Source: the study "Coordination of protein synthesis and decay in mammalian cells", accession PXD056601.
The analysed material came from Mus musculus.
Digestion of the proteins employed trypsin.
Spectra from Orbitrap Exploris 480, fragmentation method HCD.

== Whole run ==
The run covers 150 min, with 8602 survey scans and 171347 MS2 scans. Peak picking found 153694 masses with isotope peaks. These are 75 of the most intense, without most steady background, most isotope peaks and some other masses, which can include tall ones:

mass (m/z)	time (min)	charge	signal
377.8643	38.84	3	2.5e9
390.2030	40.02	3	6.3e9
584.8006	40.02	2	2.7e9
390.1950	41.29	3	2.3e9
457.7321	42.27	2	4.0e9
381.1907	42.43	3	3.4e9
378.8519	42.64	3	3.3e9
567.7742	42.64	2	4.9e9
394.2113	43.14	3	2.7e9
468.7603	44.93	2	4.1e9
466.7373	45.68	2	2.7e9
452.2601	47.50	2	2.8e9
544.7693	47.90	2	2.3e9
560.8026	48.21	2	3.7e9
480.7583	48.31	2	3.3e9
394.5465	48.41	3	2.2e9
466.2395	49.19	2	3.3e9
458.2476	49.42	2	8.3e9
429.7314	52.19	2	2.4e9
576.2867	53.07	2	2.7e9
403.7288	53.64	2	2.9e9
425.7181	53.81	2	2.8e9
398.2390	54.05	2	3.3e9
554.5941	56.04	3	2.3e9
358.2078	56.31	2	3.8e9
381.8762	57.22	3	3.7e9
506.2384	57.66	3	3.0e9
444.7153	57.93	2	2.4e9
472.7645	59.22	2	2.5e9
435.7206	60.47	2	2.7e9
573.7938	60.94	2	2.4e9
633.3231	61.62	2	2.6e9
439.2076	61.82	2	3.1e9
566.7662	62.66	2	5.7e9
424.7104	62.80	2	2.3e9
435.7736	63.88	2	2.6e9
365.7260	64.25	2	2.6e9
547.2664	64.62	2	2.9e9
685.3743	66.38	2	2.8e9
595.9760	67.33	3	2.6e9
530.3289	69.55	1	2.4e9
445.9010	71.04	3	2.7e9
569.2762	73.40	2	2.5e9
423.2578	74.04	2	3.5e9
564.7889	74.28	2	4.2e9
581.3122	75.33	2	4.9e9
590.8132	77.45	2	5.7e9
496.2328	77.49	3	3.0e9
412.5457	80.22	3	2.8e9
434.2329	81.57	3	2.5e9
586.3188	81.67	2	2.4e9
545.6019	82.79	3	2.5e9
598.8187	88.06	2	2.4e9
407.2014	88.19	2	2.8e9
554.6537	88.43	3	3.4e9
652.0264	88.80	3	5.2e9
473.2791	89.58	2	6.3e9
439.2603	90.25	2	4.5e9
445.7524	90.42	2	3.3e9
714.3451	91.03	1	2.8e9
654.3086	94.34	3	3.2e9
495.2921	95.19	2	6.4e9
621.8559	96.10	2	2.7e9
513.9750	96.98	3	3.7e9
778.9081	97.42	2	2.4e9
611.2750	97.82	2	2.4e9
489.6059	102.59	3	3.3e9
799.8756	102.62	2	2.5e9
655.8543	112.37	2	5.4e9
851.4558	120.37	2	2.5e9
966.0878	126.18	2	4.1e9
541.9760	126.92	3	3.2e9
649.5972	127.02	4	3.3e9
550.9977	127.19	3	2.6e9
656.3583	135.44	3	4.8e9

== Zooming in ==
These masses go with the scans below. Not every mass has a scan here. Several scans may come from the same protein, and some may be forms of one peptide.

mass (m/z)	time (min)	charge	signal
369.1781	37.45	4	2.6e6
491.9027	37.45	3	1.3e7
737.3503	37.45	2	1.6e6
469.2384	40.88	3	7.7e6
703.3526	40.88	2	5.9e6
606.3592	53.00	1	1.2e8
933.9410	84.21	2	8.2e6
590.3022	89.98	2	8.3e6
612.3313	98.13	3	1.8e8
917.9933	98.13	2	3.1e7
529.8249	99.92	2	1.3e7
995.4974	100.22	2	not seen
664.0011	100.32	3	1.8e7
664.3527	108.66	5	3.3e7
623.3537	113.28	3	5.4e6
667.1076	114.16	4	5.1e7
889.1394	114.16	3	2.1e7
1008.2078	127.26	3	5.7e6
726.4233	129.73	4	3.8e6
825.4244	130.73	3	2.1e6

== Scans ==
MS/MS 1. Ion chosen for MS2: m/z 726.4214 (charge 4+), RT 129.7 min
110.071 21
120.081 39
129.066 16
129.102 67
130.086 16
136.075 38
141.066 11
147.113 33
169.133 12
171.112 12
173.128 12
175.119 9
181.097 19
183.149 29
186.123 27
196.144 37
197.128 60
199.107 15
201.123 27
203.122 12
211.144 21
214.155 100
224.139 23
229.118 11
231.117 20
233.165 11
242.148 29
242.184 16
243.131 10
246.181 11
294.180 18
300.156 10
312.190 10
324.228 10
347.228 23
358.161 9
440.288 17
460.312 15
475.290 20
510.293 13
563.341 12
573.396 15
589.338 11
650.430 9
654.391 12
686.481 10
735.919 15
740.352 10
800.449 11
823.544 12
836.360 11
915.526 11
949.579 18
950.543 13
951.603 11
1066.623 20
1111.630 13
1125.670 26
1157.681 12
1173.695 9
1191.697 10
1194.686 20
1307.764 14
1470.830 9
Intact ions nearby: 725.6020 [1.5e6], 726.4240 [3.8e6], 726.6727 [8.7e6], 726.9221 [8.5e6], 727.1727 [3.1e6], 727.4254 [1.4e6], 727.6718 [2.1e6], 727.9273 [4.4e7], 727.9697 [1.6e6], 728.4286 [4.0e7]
Suggested sequence: QLPTLKPILADIEYLQDQHLLLTVK
How sure: 0.99
Fragment ions:
110.071 → imm(H)
129.102 → y1-H2O
130.086 → y1-NH3
136.075 → imm(Y)
147.113 → y1
171.112 → int. PT-CO
173.128 → int. TV-CO
181.097 → int. PT-H2O
183.149 → int. LP-CO
199.107 → int. PT
201.123 → int. TV
211.144 → int. LP
214.155 → a2
224.139 → b2-H2O
229.118 → int. DI
242.148 → b2
242.184 → int. LK
246.181 → y2
294.180 → int. LPT-H2O
300.156 → int. LAD
312.190 → int. LPT
324.228 → int. PIL
347.228 → y3
358.161 → int. DIE
440.288 → int. PTLK
460.312 → y4
510.293 → int. PILAD
573.396 → y5
589.338 → y10-NH3 2+
654.391 → y11 2+
686.481 → y6
735.919 → y12 2+
800.449 → y13 2+
823.544 → y7
951.603 → y8
1066.623 → y9
1111.630 → y19 2+
1173.695 → b11-NH3
1194.686 → y10
1307.764 → y11
1470.830 → y12

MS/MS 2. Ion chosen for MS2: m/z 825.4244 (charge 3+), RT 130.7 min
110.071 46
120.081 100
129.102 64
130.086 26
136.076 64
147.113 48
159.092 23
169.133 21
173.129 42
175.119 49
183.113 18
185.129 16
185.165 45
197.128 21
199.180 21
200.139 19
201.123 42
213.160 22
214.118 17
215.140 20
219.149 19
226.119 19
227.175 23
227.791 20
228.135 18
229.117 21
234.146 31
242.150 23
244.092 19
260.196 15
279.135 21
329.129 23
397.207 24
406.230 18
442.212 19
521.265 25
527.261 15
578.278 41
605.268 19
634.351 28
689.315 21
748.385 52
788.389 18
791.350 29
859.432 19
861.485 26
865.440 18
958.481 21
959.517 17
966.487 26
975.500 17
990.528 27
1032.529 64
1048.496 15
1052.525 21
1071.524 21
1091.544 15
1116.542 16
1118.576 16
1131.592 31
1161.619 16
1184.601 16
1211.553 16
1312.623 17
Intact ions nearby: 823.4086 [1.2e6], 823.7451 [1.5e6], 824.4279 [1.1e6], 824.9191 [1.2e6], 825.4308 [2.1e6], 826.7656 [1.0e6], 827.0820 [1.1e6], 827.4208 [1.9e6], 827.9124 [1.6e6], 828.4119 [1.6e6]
Suggested sequence: LVSDDLDSSLANLVGNLGIGN(deam)GTTK
How sure: 0.90
Fragment ions:
129.102 → y1-H2O
130.086 → y1-NH3
147.113 → y1
185.165 → a2
213.160 → b2
228.135 → int. GIG
397.207 → b4-H2O
406.230 → y4
578.278 → y6
748.385 → y8
958.481 → y10-NH3
975.500 → y10
1032.529 → y11
1116.542 → b11
1131.592 → y12

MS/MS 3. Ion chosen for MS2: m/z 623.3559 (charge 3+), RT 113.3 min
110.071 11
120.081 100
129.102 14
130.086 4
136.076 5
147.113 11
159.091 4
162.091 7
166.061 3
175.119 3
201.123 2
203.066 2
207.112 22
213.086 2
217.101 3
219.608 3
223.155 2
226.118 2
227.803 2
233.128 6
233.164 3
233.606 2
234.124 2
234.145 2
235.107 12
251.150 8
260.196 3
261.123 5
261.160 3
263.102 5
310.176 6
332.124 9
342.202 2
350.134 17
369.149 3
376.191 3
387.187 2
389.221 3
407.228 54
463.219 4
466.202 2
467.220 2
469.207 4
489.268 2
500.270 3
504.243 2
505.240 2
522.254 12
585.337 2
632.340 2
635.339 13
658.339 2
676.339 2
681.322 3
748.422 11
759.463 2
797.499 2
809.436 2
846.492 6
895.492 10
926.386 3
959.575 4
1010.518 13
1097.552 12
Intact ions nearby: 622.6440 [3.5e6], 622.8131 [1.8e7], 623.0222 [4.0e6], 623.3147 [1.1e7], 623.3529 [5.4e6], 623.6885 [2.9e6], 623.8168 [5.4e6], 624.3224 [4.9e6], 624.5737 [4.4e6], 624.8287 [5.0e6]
Suggested sequence: LHSEVDKVLSGLEILSK with an M+1 precursor
How sure: 0.90
Fragment ions:
110.071 → imm(H)
129.102 → y1-H2O
130.086 → y1-NH3
147.113 → y1
223.155 → a2
234.145 → y2
251.150 → b2
467.220 → b4
681.322 → b6
759.463 → y7
846.492 → y8
959.575 → y9

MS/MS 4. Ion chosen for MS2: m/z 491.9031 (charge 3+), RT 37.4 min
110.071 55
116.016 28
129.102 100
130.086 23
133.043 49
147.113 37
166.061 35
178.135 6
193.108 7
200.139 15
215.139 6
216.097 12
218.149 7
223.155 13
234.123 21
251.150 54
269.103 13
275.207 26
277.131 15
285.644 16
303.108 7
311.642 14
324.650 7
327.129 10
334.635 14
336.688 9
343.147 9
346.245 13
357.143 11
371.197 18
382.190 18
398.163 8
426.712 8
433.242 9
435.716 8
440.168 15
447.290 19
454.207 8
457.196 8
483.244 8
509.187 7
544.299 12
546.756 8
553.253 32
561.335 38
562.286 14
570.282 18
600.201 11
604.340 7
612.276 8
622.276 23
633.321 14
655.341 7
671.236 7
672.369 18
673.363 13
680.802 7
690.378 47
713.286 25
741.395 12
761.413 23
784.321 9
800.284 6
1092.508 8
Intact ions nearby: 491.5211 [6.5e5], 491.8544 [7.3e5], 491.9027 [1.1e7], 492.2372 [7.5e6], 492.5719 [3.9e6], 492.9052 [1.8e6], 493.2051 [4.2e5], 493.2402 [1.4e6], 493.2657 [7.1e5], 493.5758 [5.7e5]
Suggested sequence: IHMGNC(cam)AENTAKK
How sure: 0.99
Fragment ions:
110.071 → imm(H)
129.102 → y1-H2O
130.086 → y1-NH3
133.043 → imm(C(cam))
147.113 → y1
200.139 → int. AK
216.097 → int. NT
223.155 → a2
251.150 → b2
275.207 → y2
277.131 → b5 2+
336.688 → y6-H2O 2+
346.245 → y3
357.143 → b6 2+
382.190 → b3
440.168 → int. HMGN
447.290 → y4
454.207 → y12 3+
546.756 → y10 2+
553.253 → b5
561.335 → y5
612.276 → y11 2+
672.369 → y6-H2O
680.802 → y12 2+
690.378 → y6
713.286 → b6
761.413 → y7
784.321 → b7
1092.508 → y10

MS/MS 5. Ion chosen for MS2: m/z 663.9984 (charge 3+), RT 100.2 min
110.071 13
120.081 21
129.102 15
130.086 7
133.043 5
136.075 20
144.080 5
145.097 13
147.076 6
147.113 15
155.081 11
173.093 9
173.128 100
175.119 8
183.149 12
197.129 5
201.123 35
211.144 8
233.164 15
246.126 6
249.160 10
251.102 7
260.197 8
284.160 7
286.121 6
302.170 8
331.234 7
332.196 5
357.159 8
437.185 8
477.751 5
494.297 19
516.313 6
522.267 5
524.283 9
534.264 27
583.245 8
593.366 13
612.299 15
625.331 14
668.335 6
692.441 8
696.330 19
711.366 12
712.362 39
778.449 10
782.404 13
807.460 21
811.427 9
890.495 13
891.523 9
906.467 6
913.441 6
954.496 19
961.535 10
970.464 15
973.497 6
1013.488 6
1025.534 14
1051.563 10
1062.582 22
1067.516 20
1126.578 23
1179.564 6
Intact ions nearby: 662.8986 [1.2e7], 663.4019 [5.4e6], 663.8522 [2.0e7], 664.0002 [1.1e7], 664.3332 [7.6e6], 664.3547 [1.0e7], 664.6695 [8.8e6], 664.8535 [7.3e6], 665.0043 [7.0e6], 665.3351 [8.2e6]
Suggested sequence: SSGDVHLPIASDVSTFTTR
How sure: 0.99
Fragment ions:
110.071 → imm(H)
120.081 → imm(F)
147.076 → a2
175.119 → y1
524.283 → y4
583.245 → b6
625.331 → y5
668.335 → a7
696.330 → b7
712.362 → y6
811.427 → y7
906.467 → b9
1013.488 → y9
1179.564 → b12
Probably mixed in: TVTAM(ox)DVVYALK (2+, m/z 663.85): y1 147.113, b2 201.123, y2 260.197, b3 302.170, y3 331.234, y4 494.297, y5 593.366, y7 807.460, y8 954.496, y9 1025.534, y10 1126.578

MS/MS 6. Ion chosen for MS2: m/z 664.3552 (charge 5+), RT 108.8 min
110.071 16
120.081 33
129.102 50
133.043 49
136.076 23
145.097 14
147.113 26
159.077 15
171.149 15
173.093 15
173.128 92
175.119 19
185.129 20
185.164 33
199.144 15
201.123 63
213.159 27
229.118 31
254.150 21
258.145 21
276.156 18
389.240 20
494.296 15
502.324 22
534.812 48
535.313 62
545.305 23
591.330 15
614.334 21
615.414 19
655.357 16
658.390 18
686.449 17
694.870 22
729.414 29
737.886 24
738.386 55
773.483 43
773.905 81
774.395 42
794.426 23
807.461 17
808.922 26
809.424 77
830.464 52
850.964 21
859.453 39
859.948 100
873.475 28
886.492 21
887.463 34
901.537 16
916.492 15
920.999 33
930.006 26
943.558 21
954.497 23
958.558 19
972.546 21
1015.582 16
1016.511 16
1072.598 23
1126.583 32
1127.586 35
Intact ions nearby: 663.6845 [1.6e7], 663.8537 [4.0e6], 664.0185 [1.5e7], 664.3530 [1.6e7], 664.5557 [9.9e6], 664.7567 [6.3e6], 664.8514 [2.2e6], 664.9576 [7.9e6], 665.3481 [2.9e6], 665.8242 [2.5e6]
Suggested sequence: IVVHMAHALKPGEFGLASIC(cam)NGGGGASALLIEK
How sure: 0.99
Fragment ions:
110.071 → imm(H)
120.081 → imm(F)
129.102 → y1-H2O
133.043 → imm(C(cam))
147.113 → y1
185.164 → a2
213.159 → b2
258.145 → y2-H2O
276.156 → y2
389.240 → y3
502.324 → y4
591.330 → b17 3+
615.414 → y5
686.449 → y6
773.483 → y7
773.905 → y16 2+
794.426 → b15 2+
809.424 → y17 2+
850.964 → b16 2+
859.453 → b8
886.492 → b17 2+
901.537 → y9
920.999 → b18-H2O 2+
930.006 → b18 2+
958.558 → y10
972.546 → b9
1015.582 → y11
1072.598 → y12

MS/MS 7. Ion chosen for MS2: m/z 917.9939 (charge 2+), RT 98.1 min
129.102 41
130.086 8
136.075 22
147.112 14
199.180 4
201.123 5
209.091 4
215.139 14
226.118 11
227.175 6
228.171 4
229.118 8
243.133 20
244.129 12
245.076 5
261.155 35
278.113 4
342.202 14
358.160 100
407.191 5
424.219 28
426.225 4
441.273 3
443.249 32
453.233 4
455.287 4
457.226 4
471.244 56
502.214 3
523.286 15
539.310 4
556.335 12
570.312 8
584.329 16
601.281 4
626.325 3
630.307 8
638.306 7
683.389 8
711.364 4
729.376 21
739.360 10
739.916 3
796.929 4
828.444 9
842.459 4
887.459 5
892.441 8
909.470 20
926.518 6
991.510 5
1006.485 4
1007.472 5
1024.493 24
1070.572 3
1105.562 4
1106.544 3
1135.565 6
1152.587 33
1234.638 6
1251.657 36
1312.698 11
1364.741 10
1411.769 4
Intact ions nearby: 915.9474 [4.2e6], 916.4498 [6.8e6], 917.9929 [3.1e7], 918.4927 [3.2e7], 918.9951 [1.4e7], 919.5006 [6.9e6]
Suggested sequence: LEDLIVKDGLTDVYNK
How sure: 0.99
Fragment ions:
129.102 → y1-H2O
130.086 → y1-NH3
136.075 → imm(Y)
147.112 → y1
199.180 → int. LI-CO
201.123 → int. DL-CO
215.139 → a2
227.175 → int. LI
228.171 → int. VK
229.118 → int. DL
243.133 → b2
244.129 → y2-NH3
245.076 → int. ED
261.155 → y2
278.113 → int. YN
342.202 → int. DLI
358.160 → b3
407.191 → y3-NH3
424.219 → y3
441.273 → int. DLIV
443.249 → a4
453.233 → b4-H2O
471.244 → b4
523.286 → y4
556.335 → a5
584.329 → b5
626.325 → y11 2+
739.360 → y6
796.929 → y14 2+
892.441 → y8-NH3
909.470 → y8
926.518 → b8
1006.485 → y9-H2O
1007.472 → y9-NH3
1024.493 → y9
1135.565 → y10-NH3
1152.587 → y10
1234.638 → y11-NH3
1251.657 → y11
1312.698 → b12
1364.741 → y12
1411.769 → b13

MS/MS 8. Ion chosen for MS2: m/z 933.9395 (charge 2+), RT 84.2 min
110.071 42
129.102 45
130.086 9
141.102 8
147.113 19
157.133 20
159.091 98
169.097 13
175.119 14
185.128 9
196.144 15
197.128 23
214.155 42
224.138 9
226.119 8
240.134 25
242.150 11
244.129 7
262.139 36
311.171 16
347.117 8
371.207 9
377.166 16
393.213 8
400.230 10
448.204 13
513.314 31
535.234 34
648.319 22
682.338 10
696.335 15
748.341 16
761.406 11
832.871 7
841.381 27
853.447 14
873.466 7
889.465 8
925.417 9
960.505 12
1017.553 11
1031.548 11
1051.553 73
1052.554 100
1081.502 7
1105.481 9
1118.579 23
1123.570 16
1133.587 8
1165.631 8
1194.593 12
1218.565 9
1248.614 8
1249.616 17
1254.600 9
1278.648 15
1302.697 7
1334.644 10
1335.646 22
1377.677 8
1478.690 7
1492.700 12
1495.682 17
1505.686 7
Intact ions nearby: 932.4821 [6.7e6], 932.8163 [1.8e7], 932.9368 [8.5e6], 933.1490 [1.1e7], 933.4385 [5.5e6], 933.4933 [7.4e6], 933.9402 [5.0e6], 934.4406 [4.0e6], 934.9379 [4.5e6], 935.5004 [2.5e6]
Suggested sequence: DMKDQMSASSVQALAER
How sure: 0.90
Fragment ions:
175.119 → y1
873.466 → y8
925.417 → prec-NH3 2+
960.505 → y9
1031.548 → y10
1118.579 → y11
1249.616 → y12
1377.677 → y13
Probably mixed in: QLPAAAPDKTEVTGDHIPTPQDLPQR (3+, m/z 932.48): b2 242.150, y3 400.230, y4 513.314, y7 853.447, y9 1051.553

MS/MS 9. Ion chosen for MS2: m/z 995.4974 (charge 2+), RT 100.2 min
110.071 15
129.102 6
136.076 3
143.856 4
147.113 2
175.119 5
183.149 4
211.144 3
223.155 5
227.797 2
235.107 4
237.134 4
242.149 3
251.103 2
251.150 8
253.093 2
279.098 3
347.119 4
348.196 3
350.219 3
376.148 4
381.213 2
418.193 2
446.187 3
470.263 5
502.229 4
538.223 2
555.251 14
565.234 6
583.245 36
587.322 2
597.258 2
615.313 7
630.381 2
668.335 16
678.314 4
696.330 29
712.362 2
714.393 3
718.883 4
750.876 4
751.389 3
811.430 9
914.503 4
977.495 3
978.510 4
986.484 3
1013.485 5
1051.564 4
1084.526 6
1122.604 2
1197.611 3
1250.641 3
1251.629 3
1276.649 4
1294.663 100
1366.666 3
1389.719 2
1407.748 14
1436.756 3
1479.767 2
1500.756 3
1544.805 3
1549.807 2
The same neutral mass as scan 5, in a different charge state and at about the same time. Shared peaks include scan 5's b6, b7, y1, y6, y7 and y9.
Suggested sequence: SSGDVHLPIASDVSTFTTR
How sure: 0.99
Fragment ions:
110.071 → imm(H)
175.119 → y1
183.149 → int. LP-CO
211.144 → int. LP
223.155 → int. HL-CO
237.134 → int. VH
251.150 → int. HL
347.119 → b4
350.219 → int. VHL
418.193 → a5
446.187 → b5
555.251 → a6
565.234 → b6-H2O
583.245 → b6
668.335 → a7
678.314 → b7-H2O
696.330 → b7
712.362 → y6
811.430 → y7
977.495 → b10
986.484 → prec-H2O 2+
1013.485 → y9
1084.526 → y10
1197.611 → y11
1276.649 → y12-H2O
1294.663 → y12
1407.748 → y13
1544.805 → y14

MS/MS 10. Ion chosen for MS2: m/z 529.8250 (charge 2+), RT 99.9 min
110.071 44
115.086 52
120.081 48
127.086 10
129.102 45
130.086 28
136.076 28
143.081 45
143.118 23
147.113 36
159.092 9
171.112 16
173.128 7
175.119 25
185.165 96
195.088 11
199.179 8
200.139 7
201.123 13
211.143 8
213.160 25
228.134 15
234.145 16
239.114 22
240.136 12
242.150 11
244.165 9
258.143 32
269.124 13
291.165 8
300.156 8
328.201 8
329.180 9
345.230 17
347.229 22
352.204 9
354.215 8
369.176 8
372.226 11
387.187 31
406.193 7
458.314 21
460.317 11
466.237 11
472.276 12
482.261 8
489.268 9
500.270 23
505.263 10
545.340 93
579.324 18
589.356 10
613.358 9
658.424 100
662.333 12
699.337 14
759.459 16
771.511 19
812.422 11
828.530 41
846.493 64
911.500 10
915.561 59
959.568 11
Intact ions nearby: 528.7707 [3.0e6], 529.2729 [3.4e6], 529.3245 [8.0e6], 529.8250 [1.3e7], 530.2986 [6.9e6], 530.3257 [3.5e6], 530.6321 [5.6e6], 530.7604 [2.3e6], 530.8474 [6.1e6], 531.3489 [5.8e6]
Suggested sequence: VLSGLEILSK
How sure: 0.99
Fragment ions:
129.102 → y1-H2O
130.086 → y1-NH3
147.113 → y1
185.165 → a2
213.160 → b2
234.145 → y2
240.136 → int. LSG-H2O
258.143 → int. LSG
300.156 → int. GLE
347.229 → y3
387.187 → int. SGLE
460.317 → y4
589.356 → y5
759.459 → y7
846.493 → y8
959.568 → y9

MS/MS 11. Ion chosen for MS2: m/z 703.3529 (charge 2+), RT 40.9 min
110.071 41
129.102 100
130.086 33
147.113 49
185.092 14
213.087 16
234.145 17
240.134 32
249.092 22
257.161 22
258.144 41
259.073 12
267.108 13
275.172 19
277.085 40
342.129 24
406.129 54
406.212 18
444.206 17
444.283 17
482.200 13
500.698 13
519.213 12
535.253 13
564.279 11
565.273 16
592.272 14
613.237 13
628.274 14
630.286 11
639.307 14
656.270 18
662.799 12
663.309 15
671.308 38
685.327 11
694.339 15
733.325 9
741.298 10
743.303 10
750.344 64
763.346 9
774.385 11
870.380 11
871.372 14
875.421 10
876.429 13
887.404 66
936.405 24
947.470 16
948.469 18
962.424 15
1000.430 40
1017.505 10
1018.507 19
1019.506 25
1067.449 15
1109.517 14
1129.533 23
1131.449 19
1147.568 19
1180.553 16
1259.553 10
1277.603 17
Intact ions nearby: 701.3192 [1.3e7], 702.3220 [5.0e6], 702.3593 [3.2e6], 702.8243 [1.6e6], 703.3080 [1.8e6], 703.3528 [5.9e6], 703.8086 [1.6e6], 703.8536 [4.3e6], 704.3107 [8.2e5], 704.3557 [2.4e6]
Suggested sequence: KPASTETSC(cam)PLSK
How sure: 0.99
Fragment ions:
129.102 → y1-H2O
130.086 → y1-NH3
147.113 → y1
234.145 → y2
444.283 → y4
639.307 → y12 2+
774.385 → y7-H2O
962.424 → b9
1109.517 → y10
1180.553 → y11
1277.603 → y12
Probably mixed in: M(ox)EELHSQEMQK (2+, m/z 703.31): y2 275.172, b2 277.085, b3 406.129, y3 406.212, b4 519.213, y4 535.253, b5 656.270, y5 663.309, b6 743.303, y6 750.344, y7 887.404, y9 1129.533, b9 1131.449

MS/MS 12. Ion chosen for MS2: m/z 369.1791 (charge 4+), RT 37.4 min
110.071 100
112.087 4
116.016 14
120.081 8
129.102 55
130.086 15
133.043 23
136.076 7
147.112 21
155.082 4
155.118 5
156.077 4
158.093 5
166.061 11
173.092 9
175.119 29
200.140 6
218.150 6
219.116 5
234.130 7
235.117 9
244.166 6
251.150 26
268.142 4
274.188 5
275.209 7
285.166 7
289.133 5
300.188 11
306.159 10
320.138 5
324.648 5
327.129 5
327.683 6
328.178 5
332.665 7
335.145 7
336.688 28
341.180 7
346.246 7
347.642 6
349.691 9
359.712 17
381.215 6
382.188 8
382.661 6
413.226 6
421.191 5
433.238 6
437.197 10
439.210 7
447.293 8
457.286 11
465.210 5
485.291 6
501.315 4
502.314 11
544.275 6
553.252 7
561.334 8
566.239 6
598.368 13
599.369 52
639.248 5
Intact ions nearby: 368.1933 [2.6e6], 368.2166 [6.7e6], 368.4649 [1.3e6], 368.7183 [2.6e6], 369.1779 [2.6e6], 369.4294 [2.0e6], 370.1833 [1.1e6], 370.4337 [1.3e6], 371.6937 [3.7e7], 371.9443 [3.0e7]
Same neutral mass as scan 4, at another charge and at about the same time. The peaks in common include scan 4's b2, b3, b5, y1, y2, y3, y4 and y5.
Suggested sequence: IHMGNC(cam)AENTAKK
How sure: 0.99
Fragment ions:
110.071 → imm(H)
129.102 → y1-H2O
130.086 → y1-NH3
133.043 → imm(C(cam))
147.112 → y1
251.150 → b2
275.209 → y2
336.688 → y6-H2O 2+
346.246 → y3
381.215 → y7 2+
382.188 → b3
439.210 → b4
447.293 → y4
553.252 → b5
561.334 → y5

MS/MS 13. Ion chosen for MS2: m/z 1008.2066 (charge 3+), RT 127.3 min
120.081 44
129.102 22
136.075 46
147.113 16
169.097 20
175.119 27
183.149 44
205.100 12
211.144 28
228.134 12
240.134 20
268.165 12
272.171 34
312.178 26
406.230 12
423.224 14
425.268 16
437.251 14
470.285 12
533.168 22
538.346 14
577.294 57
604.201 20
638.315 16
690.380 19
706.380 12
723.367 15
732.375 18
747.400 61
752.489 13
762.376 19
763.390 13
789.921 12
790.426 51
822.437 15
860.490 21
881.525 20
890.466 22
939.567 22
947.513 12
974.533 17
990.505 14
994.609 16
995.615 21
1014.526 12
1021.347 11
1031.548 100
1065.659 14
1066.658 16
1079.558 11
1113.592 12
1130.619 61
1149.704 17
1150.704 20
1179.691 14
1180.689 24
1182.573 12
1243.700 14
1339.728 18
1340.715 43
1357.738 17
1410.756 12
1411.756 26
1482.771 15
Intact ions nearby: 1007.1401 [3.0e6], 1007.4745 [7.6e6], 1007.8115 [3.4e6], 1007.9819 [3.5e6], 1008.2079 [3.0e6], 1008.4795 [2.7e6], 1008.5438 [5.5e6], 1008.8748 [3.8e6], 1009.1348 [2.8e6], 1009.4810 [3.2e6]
Suggested sequence: LPPNKLVSDDLDSSLANLVGNLGIGNGTTK
How sure: 0.90
Fragment ions:
129.102 → y1-H2O
147.113 → y1
183.149 → a2
211.144 → b2
228.134 → int. NL
406.230 → y4
425.268 → b8 2+
437.251 → int. PPNK
577.294 → y6
690.380 → y7
706.380 → y15-NH3 2+
732.375 → b14-H2O 2+
747.400 → y8
860.490 → y9
890.466 → b17 2+
947.513 → b9-NH3
974.533 → y10
1014.526 → y11-NH3
1031.548 → y11
1113.592 → y12-NH3
1130.619 → y12
1243.700 → y13
1339.728 → y14-H2O
1340.715 → y14-NH3
1357.738 → y14
1411.756 → y15-NH3

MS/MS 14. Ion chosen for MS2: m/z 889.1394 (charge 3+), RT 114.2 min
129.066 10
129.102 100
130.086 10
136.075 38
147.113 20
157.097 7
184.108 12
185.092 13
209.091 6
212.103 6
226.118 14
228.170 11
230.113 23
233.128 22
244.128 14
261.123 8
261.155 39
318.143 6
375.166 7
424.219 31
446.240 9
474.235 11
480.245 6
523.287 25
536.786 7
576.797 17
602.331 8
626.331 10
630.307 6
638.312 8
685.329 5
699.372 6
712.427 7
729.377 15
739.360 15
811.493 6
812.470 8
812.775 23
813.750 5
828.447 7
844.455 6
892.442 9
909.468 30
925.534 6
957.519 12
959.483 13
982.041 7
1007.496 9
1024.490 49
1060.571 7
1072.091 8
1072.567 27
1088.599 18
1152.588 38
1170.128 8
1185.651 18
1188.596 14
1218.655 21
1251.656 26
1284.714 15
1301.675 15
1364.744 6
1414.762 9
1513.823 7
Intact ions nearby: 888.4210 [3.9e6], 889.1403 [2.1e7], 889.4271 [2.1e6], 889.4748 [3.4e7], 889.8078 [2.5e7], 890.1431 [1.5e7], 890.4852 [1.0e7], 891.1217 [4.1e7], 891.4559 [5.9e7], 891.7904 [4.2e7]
Compared with scan 7, the neutral mass is about 830.42 Da heavier. The peaks in common include that scan's y4, y6, y8, y9, y10, y11, y11 2+ and y12. Shifted by that mass: that scan's b3 to 1188.596 (b12 here), b4 to 1301.675 (b13 here), b5 to 1414.762 (b14 here).
Suggested sequence: GATPYGGVKLEDLIVKDGLTDVYNK
How sure: 0.99
Fragment ions:
129.066 → b2
129.102 → y1-H2O
130.086 → y1-NH3
136.075 → imm(Y)
147.113 → y1
157.097 → int. GV
212.103 → b3-H2O
228.170 → int. VK
230.113 → b3
233.128 → int. PY-CO
244.128 → y2-NH3
261.123 → int. PY
261.155 → y2
318.143 → int. PYG
375.166 → int. PYGG
424.219 → y3
474.235 → int. PYGGV
523.287 → y4
576.797 → y10 2+
602.331 → int. PYGGVK
626.331 → y11 2+
638.312 → y5
685.329 → b8-H2O
699.372 → b14-NH3 2+
739.360 → y6
812.775 → y22 3+
892.442 → y8-NH3
909.468 → y8
982.041 → y17 2+
1024.490 → y9
1088.599 → y20 2+
1152.588 → y10
1170.128 → y21 2+
1188.596 → b12
1218.655 → y22 2+
1251.656 → y11
1301.675 → b13
1364.744 → y12
1414.762 → b14
1513.823 → b15

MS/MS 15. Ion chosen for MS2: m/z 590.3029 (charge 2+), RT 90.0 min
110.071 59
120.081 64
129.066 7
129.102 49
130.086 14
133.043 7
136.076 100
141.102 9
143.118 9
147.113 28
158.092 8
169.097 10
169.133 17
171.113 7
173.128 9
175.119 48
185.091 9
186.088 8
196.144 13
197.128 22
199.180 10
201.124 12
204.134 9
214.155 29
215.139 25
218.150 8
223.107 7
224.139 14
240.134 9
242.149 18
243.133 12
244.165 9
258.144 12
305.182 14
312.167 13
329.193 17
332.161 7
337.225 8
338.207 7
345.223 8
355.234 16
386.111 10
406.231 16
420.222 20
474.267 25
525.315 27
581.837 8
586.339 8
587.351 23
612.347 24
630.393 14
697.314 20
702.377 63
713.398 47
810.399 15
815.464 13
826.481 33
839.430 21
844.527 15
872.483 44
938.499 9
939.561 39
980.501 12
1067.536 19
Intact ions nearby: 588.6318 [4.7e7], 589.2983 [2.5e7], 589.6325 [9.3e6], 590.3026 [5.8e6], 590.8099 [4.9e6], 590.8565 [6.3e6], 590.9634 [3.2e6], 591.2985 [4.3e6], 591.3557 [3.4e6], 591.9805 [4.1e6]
Suggested sequence: GSYGLDLEAVR
How sure: 0.99
Fragment ions:
136.076 → imm(Y)
158.092 → y1-NH3
175.119 → y1
345.223 → y3
474.267 → y4
587.351 → y5
702.377 → y6
815.464 → y7
872.483 → y8
Probably mixed in: QLLLTSPVPGR (2+, m/z 590.86): b2 242.149, y3 329.193, b3 355.234, y5 525.315, y6 612.347, y7 713.398, y8 826.481, y9 939.561

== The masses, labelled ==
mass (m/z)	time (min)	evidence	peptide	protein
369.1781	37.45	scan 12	IHMGNC(cam)AENTAKK	Acat1
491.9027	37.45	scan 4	IHMGNC(cam)AENTAKK	Acat1
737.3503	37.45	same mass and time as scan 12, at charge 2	IHMGNC(cam)AENTAKK	Acat1
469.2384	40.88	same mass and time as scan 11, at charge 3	KPASTETSC(cam)PLSK	Inppl1
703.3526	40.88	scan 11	KPASTETSC(cam)PLSK	Inppl1
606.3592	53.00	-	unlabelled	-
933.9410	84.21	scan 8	DMKDQMSASSVQALAER	Stx6
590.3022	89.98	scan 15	GSYGLDLEAVR	Inppl1
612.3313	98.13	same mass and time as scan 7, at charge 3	LEDLIVKDGLTDVYNK	Acat1
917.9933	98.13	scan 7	LEDLIVKDGLTDVYNK	Acat1
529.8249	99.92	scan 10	VLSGLEILSK	Inppl1
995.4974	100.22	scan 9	SSGDVHLPIASDVSTFTTR	Picalm
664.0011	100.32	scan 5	SSGDVHLPIASDVSTFTTR	Picalm
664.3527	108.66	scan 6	IVVHMAHALKPGEFGLASIC(cam)NGGGGASALLIEK	Acat1
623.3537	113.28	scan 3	LHSEVDKVLSGLEILSK with an M+1 precursor	Inppl1
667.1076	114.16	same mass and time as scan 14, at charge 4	GATPYGGVKLEDLIVKDGLTDVYNK	Acat1
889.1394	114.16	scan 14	GATPYGGVKLEDLIVKDGLTDVYNK	Acat1
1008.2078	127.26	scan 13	LPPNKLVSDDLDSSLANLVGNLGIGNGTTK	Picalm
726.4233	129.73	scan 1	QLPTLKPILADIEYLQDQHLLLTVK	Inppl1
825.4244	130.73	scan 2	LVSDDLDSSLANLVGNLGIGN(deam)GTTK	Picalm

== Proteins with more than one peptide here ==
- Scans 1, 3, 10, 11 and 15: 5 peptides of Phosphatidylinositol 3,4,5-trisphosphate 5-phosphatase 2 (Inppl1, Q6P549). These scans cover residues 188-198, 218-234, 803-827 and 919-931 of its 1257 residues.
- Scans 2, 5, 9 and 13: 3 peptides of Phosphatidylinositol-binding clathrin assembly protein (Picalm, Q7M6Y3). These scans cover residues 443-461 and 530-559 of its 660 residues.
- Scans 4, 6, 7, 12 and 14: 4 peptides of Acetyl-CoA acetyltransferase, mitochondrial (Acat1, Q8QZT1). These scans cover residues 163-200 and 391-423 of its 424 residues.